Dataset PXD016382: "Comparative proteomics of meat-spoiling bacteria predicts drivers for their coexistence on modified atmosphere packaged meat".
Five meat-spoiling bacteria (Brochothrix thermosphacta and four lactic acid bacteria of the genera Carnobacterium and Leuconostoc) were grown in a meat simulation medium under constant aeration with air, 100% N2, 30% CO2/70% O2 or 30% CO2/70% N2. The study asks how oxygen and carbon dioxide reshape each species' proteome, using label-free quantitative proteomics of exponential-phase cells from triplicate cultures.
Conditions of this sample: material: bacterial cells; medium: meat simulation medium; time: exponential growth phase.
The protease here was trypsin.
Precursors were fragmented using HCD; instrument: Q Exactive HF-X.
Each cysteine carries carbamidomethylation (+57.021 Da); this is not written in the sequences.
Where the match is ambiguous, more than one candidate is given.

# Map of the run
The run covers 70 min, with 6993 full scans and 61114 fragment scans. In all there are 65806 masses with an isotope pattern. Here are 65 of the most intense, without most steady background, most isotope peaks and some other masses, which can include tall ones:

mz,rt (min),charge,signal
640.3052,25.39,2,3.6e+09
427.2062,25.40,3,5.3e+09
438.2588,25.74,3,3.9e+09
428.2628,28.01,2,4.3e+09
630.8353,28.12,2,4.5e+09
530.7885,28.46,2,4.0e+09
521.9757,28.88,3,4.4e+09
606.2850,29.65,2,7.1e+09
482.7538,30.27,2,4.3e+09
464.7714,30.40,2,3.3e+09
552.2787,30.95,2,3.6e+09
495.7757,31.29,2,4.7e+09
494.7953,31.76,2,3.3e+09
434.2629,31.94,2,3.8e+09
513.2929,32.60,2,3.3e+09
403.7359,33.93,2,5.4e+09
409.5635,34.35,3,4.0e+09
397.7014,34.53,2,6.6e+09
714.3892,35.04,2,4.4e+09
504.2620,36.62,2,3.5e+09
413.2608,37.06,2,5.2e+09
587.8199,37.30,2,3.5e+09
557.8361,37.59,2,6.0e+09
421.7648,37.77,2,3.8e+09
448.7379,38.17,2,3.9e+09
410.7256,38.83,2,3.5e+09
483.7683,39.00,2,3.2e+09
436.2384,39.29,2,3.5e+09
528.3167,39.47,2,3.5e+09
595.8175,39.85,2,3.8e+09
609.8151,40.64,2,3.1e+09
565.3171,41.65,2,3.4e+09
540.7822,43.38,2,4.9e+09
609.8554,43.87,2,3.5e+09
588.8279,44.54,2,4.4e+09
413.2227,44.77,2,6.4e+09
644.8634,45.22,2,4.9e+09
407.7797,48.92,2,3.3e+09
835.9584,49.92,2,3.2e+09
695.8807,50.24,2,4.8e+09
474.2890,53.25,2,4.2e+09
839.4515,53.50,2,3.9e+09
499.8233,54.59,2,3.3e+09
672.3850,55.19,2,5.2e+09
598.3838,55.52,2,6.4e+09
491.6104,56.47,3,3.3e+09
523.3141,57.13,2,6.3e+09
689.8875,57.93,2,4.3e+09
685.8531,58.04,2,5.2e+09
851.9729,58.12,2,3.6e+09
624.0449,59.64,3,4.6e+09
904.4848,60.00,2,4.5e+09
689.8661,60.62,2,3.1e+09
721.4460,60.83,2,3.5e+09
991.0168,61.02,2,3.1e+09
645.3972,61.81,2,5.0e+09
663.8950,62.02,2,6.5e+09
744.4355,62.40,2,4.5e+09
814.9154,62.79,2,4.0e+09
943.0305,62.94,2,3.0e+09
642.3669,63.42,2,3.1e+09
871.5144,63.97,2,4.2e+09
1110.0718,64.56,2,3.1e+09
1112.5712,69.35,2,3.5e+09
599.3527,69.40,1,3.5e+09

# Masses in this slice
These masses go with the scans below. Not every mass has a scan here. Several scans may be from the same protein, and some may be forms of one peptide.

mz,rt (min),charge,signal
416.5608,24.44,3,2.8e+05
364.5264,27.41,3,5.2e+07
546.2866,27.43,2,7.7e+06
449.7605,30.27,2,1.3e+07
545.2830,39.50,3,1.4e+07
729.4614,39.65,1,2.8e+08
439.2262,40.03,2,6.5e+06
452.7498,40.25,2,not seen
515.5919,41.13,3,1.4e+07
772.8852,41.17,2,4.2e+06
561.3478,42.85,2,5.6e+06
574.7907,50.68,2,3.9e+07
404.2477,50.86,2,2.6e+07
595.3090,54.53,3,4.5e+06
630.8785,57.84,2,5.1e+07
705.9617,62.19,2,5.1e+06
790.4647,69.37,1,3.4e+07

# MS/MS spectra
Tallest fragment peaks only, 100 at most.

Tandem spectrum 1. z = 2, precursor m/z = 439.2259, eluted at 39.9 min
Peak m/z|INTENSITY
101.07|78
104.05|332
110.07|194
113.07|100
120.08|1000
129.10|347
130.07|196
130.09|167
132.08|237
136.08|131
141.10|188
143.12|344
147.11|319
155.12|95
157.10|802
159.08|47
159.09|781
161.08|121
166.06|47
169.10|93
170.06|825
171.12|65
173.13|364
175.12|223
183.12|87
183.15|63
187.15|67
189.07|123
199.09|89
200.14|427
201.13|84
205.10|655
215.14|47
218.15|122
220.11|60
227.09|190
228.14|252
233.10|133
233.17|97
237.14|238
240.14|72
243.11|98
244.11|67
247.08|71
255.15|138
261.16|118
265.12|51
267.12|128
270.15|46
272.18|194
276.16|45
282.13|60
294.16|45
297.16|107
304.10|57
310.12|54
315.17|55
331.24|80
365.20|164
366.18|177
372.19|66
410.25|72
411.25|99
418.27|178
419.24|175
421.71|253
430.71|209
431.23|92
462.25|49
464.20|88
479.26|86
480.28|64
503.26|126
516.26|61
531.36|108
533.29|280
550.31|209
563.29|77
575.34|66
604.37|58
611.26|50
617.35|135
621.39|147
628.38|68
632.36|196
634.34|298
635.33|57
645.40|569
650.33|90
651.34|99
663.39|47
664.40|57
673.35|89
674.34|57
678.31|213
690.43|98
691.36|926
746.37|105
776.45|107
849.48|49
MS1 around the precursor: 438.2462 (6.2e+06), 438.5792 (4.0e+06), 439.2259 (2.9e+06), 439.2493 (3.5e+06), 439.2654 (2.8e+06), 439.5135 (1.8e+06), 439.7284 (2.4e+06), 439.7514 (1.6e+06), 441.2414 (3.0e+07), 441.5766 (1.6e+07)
Assignments:
y1 175.12
y2 272.18
y3 419.24
y4 533.29
y5 634.34
y6 691.36
b2 244.11
y2-NH3 255.15
y4-NH3 516.26
y6-H2O 673.35
y6-NH3 674.34
parent-NH3^2 430.71
imm. F 120.08
imm. W 159.09
Best candidate: WGTNFPR (0.99)
Protein: Steroid 5-alpha reductase (CKN69_04635, A0A2R8A3M1)

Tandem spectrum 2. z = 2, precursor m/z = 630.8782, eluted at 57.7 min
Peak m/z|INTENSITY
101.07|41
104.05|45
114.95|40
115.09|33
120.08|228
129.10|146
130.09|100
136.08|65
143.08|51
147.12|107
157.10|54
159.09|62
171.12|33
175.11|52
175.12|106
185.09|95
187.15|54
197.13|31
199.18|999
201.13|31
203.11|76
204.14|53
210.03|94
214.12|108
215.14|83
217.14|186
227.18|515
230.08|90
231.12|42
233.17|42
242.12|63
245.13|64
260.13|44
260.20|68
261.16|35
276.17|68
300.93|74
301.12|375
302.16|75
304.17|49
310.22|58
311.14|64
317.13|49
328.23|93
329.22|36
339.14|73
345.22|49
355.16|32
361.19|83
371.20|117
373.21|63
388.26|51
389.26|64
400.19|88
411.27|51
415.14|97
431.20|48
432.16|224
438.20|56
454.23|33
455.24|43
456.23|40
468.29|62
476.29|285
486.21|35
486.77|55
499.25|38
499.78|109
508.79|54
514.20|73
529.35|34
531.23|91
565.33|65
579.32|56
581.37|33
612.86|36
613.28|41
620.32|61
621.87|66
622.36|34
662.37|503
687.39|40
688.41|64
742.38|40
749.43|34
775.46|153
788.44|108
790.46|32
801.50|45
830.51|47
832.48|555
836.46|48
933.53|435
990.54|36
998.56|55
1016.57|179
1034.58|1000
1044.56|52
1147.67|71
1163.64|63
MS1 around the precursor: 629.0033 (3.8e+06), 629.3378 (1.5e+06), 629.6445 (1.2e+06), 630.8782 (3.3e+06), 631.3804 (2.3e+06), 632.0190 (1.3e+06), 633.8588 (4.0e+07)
Assignments:
y1 175.12
y2 276.17
y3 389.26
y4 476.29
y5 662.37
y6 775.46
y7 832.48
y8 933.53
y9 1034.58
y10 1147.67
b2 227.18
b3 328.23
y9-H2O 1016.57
y9-H2O^2 508.79
y10-H2O^2 565.33
b3-H2O 310.22
b4-H2O 411.27
b5-H2O 468.29
b6-H2O 581.37
a2 199.18
parent-H2O^2 621.87
parent-NH3^2 622.36
internal GL 171.12
internal TT-CO 175.11
internal TT-H2O 185.09
internal LT-CO 187.15
internal LT-H2O 197.13
internal SL 201.13
internal TT 203.11
internal LT 215.14
internal TTG-H2O 242.12
internal TTG 260.13
internal LTTG 373.21
imm. W 159.09
Best candidate: LLTTGLWSLTR (0.99)
Protein: Steroid 5-alpha reductase (CKN69_04635, A0A2R8A3M1)

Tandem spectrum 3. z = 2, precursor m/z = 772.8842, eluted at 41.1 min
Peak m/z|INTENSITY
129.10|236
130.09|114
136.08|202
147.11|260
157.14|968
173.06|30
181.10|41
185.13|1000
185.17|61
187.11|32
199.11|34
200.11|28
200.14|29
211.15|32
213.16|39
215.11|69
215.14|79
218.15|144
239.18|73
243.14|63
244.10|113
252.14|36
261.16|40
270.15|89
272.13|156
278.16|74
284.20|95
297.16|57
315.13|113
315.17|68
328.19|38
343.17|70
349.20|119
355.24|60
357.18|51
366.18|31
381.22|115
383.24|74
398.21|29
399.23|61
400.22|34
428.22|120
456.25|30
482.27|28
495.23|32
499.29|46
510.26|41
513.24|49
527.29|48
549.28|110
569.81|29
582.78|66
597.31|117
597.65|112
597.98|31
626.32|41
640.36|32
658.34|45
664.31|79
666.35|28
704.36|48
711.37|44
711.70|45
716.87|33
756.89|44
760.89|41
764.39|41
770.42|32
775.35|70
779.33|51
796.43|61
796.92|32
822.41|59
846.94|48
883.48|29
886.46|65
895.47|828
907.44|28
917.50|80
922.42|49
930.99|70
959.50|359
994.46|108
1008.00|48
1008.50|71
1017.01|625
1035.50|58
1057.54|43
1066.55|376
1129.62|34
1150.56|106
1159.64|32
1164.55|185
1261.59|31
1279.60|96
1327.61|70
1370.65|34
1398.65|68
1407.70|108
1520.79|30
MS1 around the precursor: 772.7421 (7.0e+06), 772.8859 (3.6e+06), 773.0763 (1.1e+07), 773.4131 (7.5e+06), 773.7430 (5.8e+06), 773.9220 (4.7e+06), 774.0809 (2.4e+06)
Assignments:
y1 147.11
y2 218.15
y3 381.22
y4 510.26
y6 770.42
y9^2 569.81
b6 775.35
b7 922.42
b8 1035.50
b9 1164.55
b9^2 582.78
b10 1327.61
b10^2 664.31
b11 1398.65
y1-H2O 129.10
y1-NH3 130.09
y2-H2O 200.14
a11 1370.65
imm. Y 136.08
Best candidate: YQDRPDFIEYAK (0.99)
Protein: Steroid 5-alpha reductase (CKN69_04635, A0A2R8A3M1)
Probably co-isolated: ALVDGAPTAIKEGVSKDDAEAMK, charge 3, m/z 772.74; its peaks: b2 185.13, y2 278.16, b3 284.20, y3 349.20, b4 399.23, b5 456.25, b6 527.29, y5 549.28, y7 779.33, b9 796.43, y8 907.44, y9 994.46, y11 1150.56, y12 1279.60, y13 1407.70, y14 1520.79

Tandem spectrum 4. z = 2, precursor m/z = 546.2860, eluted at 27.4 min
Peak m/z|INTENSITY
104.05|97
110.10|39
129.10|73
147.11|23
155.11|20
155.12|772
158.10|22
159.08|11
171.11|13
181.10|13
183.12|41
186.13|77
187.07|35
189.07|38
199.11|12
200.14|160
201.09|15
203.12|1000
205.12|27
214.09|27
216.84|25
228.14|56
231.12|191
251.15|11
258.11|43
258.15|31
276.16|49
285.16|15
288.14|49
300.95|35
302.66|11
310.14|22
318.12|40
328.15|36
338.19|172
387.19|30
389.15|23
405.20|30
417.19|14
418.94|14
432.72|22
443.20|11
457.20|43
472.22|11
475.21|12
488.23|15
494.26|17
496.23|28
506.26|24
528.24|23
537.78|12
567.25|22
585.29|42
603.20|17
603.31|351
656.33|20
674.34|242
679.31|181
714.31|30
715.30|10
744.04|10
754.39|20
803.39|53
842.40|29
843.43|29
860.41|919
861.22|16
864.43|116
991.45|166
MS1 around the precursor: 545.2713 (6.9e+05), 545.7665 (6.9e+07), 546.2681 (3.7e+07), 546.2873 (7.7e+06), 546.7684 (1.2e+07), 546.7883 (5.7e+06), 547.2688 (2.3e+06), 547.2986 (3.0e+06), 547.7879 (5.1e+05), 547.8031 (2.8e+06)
Assignments:
y2 338.19
y5 679.31
y7 864.43
y7^2 432.72
b2 228.14
b3 285.16
b7 754.39
a2 200.14
parent-NH3^2 537.78
Best candidate: NIGKPEDYR (0.90)
Protein: Steroid 5-alpha reductase (CKN69_04635, A0A2R8A3M1)
Probably co-isolated: VMGEAPTEEK, charge 2, m/z 545.77; its peaks: y1 147.11, b2 231.12, y2 276.16, b3 288.14, y3 405.20, b4 417.19, y4 506.26, y5 603.31, y6 674.34, y7 803.39, y8 860.41, y9 991.45

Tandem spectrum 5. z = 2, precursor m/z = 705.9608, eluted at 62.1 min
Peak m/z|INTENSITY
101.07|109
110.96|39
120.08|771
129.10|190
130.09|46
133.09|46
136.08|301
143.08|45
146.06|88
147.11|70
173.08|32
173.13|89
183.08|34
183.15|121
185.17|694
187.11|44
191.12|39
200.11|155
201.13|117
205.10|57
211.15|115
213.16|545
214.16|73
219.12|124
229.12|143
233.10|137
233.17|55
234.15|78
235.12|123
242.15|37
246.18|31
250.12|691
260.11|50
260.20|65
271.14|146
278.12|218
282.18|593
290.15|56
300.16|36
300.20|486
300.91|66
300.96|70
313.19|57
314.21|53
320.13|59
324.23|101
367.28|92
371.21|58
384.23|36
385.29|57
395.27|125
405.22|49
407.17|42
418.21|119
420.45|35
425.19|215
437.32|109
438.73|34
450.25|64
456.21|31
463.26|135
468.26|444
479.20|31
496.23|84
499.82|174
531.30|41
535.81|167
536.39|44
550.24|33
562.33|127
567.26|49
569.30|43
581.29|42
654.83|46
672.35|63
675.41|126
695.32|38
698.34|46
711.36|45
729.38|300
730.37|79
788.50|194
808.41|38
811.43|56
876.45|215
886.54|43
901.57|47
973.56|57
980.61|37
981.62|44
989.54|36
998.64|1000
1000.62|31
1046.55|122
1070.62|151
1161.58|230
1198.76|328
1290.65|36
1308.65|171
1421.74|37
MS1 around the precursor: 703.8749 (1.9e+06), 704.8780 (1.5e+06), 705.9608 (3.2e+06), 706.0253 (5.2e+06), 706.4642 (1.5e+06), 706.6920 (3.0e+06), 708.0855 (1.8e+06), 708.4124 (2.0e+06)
Assignments:
y1 147.11
y4 463.26
y5 562.33
y6 675.41
y7 788.50
y8 901.57
y9 998.64
y9^2 499.82
y11 1198.76
b2 213.16
b3 300.20
y1-H2O 129.10
y1-NH3 130.09
y9-NH3 981.62
b3-H2O 282.18
b4-H2O 395.27
a2 185.17
internal LPI 324.23
internal LPIL 437.32
internal PILLV 536.39
Best candidate: IVSLPILLVNTTK (0.99)
Protein: Steroid 5-alpha reductase (CKN69_04635, A0A2R8A3M1)

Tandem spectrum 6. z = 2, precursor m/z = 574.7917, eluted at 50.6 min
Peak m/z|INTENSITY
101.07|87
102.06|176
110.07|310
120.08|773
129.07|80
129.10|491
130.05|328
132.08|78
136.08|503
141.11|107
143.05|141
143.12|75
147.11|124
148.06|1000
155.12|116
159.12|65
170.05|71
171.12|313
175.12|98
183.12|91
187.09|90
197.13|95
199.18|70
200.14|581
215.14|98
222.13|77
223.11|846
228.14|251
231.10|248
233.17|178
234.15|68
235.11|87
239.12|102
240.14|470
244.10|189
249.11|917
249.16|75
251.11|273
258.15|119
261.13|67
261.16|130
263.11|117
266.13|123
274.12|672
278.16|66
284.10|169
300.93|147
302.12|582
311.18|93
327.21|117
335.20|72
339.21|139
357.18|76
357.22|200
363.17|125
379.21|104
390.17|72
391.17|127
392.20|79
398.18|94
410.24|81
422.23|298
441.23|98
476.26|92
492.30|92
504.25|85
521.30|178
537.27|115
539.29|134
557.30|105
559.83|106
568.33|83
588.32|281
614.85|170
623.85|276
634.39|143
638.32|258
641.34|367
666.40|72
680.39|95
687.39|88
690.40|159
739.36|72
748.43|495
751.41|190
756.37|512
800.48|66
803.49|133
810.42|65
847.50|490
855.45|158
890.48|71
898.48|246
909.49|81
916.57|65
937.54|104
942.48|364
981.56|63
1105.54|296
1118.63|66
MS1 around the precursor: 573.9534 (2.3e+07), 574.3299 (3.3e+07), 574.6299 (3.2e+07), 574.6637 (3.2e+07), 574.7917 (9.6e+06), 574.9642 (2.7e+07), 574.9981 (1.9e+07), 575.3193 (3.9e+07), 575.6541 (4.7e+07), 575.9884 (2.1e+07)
Assignments:
y1 147.11
y4 537.27
y5 638.32
y6 751.41
y7 898.48
b2 251.11
b3 398.18
y1-H2O 129.10
y7-NH3^2 441.23
a2 223.11
imm. Q 101.07
imm. F 120.08
imm. Y 136.08
Best candidate: SYFLTFQDK (0.99)
Protein: Glyoxalase/bleomycin resistance/extradiol dioxygenase family protein (CKN69_04960, A0A2R8A3W9)
Probably co-isolated: DWVNLVSTSK, charge 2, m/z 574.81; its peaks: y2 234.15, b2 302.12, y3 335.20, y4 422.23, y5 521.30, y6 634.39, y7 748.43, y8 847.50

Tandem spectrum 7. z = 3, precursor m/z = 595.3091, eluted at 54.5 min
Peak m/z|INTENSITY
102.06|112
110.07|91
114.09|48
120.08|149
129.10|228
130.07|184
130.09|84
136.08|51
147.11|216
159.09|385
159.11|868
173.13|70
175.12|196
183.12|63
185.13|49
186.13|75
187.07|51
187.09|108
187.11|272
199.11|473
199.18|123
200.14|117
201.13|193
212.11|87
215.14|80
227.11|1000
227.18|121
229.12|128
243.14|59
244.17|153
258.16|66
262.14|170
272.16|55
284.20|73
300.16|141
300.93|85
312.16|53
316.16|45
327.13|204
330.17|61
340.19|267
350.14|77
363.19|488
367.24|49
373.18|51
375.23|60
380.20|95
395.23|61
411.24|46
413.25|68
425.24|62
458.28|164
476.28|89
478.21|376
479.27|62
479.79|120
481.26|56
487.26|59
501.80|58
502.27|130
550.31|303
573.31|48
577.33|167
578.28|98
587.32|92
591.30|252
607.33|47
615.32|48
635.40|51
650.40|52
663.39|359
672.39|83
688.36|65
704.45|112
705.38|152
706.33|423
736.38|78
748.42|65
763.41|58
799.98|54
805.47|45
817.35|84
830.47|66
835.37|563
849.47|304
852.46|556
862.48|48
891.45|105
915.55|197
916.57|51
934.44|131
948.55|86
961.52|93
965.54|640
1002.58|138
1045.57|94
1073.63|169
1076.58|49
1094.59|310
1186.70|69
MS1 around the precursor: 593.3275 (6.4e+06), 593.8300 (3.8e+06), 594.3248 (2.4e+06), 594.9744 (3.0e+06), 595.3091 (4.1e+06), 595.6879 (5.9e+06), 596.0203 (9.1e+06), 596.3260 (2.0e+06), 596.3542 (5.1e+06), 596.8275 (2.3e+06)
Assignments:
y1 175.12
y3 363.19
y4 478.21
y5 591.30
y6 706.33
y7 835.37
y8 934.44
b2 243.14
b3 380.20
b4 479.27
b5 550.31
b6 663.39
b7 849.47
b7^2 425.24
b8 948.55
y7-H2O 817.35
a2 215.14
internal VAI 284.20
imm. E 102.06
imm. H 110.07
imm. W 159.09
Best candidate: IEHVAIWVEDIDGMR selected as M+1 (0.99)
Protein: Glyoxalase/bleomycin resistance/extradiol dioxygenase family protein (CKN69_04960, A0A2R8A3W9)

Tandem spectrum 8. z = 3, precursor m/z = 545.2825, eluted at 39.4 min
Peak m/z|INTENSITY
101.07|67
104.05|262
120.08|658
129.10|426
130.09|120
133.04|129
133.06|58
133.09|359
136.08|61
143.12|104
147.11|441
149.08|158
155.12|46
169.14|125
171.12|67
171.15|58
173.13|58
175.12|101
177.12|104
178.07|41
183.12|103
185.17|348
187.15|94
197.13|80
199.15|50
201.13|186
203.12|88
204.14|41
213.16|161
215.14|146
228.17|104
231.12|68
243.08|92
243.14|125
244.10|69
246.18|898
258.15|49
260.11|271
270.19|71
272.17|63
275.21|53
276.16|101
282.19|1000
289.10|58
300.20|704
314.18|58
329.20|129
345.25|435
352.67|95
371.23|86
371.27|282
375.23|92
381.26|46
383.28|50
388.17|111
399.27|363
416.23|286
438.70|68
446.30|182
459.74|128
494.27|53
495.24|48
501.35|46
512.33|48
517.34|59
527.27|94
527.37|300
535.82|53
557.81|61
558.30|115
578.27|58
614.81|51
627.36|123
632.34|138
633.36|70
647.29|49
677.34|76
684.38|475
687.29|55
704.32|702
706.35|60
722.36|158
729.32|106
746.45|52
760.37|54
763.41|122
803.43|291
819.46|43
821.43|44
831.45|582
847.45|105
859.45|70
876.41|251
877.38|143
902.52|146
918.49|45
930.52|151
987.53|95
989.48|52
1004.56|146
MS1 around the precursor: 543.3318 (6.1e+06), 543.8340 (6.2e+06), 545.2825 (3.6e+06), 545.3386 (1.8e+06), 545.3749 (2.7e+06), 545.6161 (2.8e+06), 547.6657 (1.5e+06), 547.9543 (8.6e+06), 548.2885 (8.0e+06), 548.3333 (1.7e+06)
Assignments:
y1 175.12
y2 272.17
y3 329.20
y4 416.23
y6 704.32
y6^2 352.67
b3 383.28
b4 512.33
b5 627.36
b6 684.38
b7 831.45
b8 930.52
y5-NH3 527.27
y6-NH3 687.29
y9-H2O 989.48
y9-H2O^2 495.24
a8 902.52
internal VCQ 388.17
imm. Q 101.07
imm. F 120.08
imm. C(cam) 133.04
Best candidate: RLIEDGFVCQSGPR (0.99)
Protein: Glyoxalase/bleomycin resistance/extradiol dioxygenase family protein (CKN69_04960, A0A2R8A3W9)

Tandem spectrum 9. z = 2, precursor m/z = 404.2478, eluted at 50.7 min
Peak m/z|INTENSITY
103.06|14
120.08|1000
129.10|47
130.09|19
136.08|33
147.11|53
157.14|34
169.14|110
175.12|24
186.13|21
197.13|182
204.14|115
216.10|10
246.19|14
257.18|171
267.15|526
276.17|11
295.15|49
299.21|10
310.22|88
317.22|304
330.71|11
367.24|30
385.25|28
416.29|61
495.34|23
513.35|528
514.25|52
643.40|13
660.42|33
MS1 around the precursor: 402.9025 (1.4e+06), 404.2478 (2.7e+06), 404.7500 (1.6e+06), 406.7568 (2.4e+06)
Assignments:
y1 147.11
y2 204.14
y3 317.22
y4 416.29
y5 513.35
y5^2 257.18
y6 660.42
y6^2 330.71
b2 295.15
y1-H2O 129.10
y1-NH3 130.09
y2-H2O 186.13
y3-H2O 299.21
y6-NH3 643.40
a2 267.15
internal PV-CO 169.14
internal PV 197.13
internal PVL 310.22
internal PVLG 367.24
imm. F 120.08
Best candidate: FFPVLGK (0.99)
Protein: Steroid 5-alpha reductase (CKN69_04635, A0A2R8A3M1)

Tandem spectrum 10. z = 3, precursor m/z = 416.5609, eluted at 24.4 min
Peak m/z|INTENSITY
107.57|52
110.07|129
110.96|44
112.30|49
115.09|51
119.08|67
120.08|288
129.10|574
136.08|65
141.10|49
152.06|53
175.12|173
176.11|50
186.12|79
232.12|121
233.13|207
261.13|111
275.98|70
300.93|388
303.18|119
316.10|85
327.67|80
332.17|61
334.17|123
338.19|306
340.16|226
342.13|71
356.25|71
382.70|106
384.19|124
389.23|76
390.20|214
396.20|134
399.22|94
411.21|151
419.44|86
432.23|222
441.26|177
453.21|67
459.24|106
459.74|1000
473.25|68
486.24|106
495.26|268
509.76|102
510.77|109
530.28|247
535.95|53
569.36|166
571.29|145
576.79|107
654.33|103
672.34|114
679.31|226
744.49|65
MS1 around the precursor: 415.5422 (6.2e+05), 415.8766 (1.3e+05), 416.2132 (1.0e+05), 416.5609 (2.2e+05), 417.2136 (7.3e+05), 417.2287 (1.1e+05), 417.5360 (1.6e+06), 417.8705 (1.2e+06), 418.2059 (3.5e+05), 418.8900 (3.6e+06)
Against scan 4, this peptide measures about 156.10 Da heavier. The peaks in common include that scan's y2 and y5. Moved by the same mass: scan 4's b3 to 441.26 (b4 here).
Assignments:
y1 175.12
y2 338.19
y3 453.21
y5 679.31
y5^2 340.16
b4 441.26
b5 569.36
a3 356.25
imm. Y 136.08
Best candidate: RNIGKPEDYR (0.99)
Protein: Steroid 5-alpha reductase (CKN69_04635, A0A2R8A3M1)

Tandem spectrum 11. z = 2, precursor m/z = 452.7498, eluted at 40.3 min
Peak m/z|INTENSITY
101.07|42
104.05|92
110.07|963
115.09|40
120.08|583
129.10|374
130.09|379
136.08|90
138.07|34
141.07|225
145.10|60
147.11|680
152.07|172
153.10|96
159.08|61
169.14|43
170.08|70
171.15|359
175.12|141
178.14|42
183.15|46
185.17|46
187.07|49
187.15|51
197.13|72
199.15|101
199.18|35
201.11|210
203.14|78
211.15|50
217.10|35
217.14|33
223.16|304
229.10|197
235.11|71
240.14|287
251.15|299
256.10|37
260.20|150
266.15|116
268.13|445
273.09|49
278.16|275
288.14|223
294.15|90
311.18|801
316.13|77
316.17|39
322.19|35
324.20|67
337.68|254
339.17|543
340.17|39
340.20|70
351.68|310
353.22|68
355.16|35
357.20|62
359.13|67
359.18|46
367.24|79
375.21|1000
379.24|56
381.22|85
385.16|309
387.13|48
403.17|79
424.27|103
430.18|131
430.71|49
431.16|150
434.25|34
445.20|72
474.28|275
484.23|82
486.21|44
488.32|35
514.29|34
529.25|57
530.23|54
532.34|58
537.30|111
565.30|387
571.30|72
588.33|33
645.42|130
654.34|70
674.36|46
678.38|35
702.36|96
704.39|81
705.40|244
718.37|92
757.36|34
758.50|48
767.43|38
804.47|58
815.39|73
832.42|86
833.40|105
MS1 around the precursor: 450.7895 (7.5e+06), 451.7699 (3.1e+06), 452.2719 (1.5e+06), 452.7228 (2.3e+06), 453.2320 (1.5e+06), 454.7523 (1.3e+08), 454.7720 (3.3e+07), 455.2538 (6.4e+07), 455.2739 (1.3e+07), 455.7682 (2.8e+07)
Assignments: no assignments
Best candidate: no peptide assigned

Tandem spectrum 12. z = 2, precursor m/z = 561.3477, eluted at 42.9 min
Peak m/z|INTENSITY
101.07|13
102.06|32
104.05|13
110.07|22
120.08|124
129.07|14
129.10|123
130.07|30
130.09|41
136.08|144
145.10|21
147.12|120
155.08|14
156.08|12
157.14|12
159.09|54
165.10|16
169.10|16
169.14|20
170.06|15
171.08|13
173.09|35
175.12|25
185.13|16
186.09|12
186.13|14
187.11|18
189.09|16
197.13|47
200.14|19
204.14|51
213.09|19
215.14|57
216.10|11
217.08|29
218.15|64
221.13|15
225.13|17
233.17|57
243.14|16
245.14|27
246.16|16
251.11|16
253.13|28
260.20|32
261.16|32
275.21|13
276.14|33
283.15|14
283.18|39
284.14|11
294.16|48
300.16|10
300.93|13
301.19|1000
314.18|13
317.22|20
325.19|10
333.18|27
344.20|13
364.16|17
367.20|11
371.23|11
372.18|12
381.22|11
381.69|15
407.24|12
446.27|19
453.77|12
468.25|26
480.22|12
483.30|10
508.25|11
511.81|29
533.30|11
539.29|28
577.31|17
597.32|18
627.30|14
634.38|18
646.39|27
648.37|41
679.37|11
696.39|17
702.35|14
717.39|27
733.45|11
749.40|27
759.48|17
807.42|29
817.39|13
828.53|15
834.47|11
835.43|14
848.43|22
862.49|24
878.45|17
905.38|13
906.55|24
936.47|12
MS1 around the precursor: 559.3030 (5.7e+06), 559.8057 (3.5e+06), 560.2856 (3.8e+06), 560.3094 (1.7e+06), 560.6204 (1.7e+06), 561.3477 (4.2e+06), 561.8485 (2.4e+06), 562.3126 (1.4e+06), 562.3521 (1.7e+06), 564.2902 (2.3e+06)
Assignments: no assignments
Best candidate: no peptide assigned

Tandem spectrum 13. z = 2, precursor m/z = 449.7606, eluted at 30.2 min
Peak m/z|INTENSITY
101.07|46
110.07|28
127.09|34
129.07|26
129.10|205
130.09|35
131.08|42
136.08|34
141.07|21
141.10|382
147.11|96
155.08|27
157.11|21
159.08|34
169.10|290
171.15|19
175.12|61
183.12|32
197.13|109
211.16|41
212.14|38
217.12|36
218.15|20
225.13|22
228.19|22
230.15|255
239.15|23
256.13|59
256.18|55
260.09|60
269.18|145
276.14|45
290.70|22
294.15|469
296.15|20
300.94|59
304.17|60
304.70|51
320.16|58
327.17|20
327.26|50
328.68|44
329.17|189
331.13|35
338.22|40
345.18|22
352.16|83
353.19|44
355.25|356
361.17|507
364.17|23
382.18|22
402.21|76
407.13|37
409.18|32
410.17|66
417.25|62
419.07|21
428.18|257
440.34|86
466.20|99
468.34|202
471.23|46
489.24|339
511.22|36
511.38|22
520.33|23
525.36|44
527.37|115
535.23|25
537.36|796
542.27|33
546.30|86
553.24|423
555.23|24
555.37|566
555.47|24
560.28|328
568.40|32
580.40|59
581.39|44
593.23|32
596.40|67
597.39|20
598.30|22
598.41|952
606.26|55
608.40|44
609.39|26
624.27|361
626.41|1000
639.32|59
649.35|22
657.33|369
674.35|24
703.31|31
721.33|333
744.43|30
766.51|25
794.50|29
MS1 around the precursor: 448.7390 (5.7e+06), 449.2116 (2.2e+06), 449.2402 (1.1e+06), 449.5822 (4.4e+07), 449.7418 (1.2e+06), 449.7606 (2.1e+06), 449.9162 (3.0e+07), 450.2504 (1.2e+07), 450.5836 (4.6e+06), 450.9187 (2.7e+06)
Assignments: no assignments
Best candidate: unassigned

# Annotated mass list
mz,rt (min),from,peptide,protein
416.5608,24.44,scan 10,RNIGKPEDYR,Steroid 5-alpha reductase (A0A2R8A3M1)
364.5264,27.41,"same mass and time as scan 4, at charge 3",NIGKPEDYR,Steroid 5-alpha reductase (A0A2R8A3M1)
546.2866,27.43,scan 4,NIGKPEDYR,Steroid 5-alpha reductase (A0A2R8A3M1)
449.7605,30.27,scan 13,unlabelled,-
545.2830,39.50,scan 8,RLIEDGFVCQSGPR,Glyoxalase/bleomycin resistance/extradiol dioxygenase family protein (A0A2R8A3W9)
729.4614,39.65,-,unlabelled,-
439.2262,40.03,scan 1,WGTNFPR,Steroid 5-alpha reductase (A0A2R8A3M1)
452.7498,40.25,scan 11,unlabelled,-
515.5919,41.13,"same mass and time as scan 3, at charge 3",YQDRPDFIEYAK,Steroid 5-alpha reductase (A0A2R8A3M1)
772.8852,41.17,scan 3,YQDRPDFIEYAK,Steroid 5-alpha reductase (A0A2R8A3M1)
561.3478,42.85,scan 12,unlabelled,-
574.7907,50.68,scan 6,SYFLTFQDK,Glyoxalase/bleomycin resistance/extradiol dioxygenase family protein (A0A2R8A3W9)
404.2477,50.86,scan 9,FFPVLGK,Steroid 5-alpha reductase (A0A2R8A3M1)
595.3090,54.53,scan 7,IEHVAIWVEDIDGMR selected as M+1,Glyoxalase/bleomycin resistance/extradiol dioxygenase family protein (A0A2R8A3W9)
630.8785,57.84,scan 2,LLTTGLWSLTR,Steroid 5-alpha reductase (A0A2R8A3M1)
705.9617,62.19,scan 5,IVSLPILLVNTTK,Steroid 5-alpha reductase (A0A2R8A3M1)
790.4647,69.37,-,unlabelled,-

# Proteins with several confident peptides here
- Scans 1, 2, 3, 4, 5, 9 and 10: 7 peptides of Steroid 5-alpha reductase (CKN69_04635, A0A2R8A3M1). These scans cover residues 79-88, 96-102, 119-131, 173-183, 234-245 and 250-256 of its 258 residues.
- Scans 6, 7 and 8: 3 peptides of Glyoxalase/bleomycin resistance/extradiol dioxygenase family protein (CKN69_04960, A0A2R8A3W9). These scans cover residues 3-17, 41-49 and 90-103 of its 126 residues.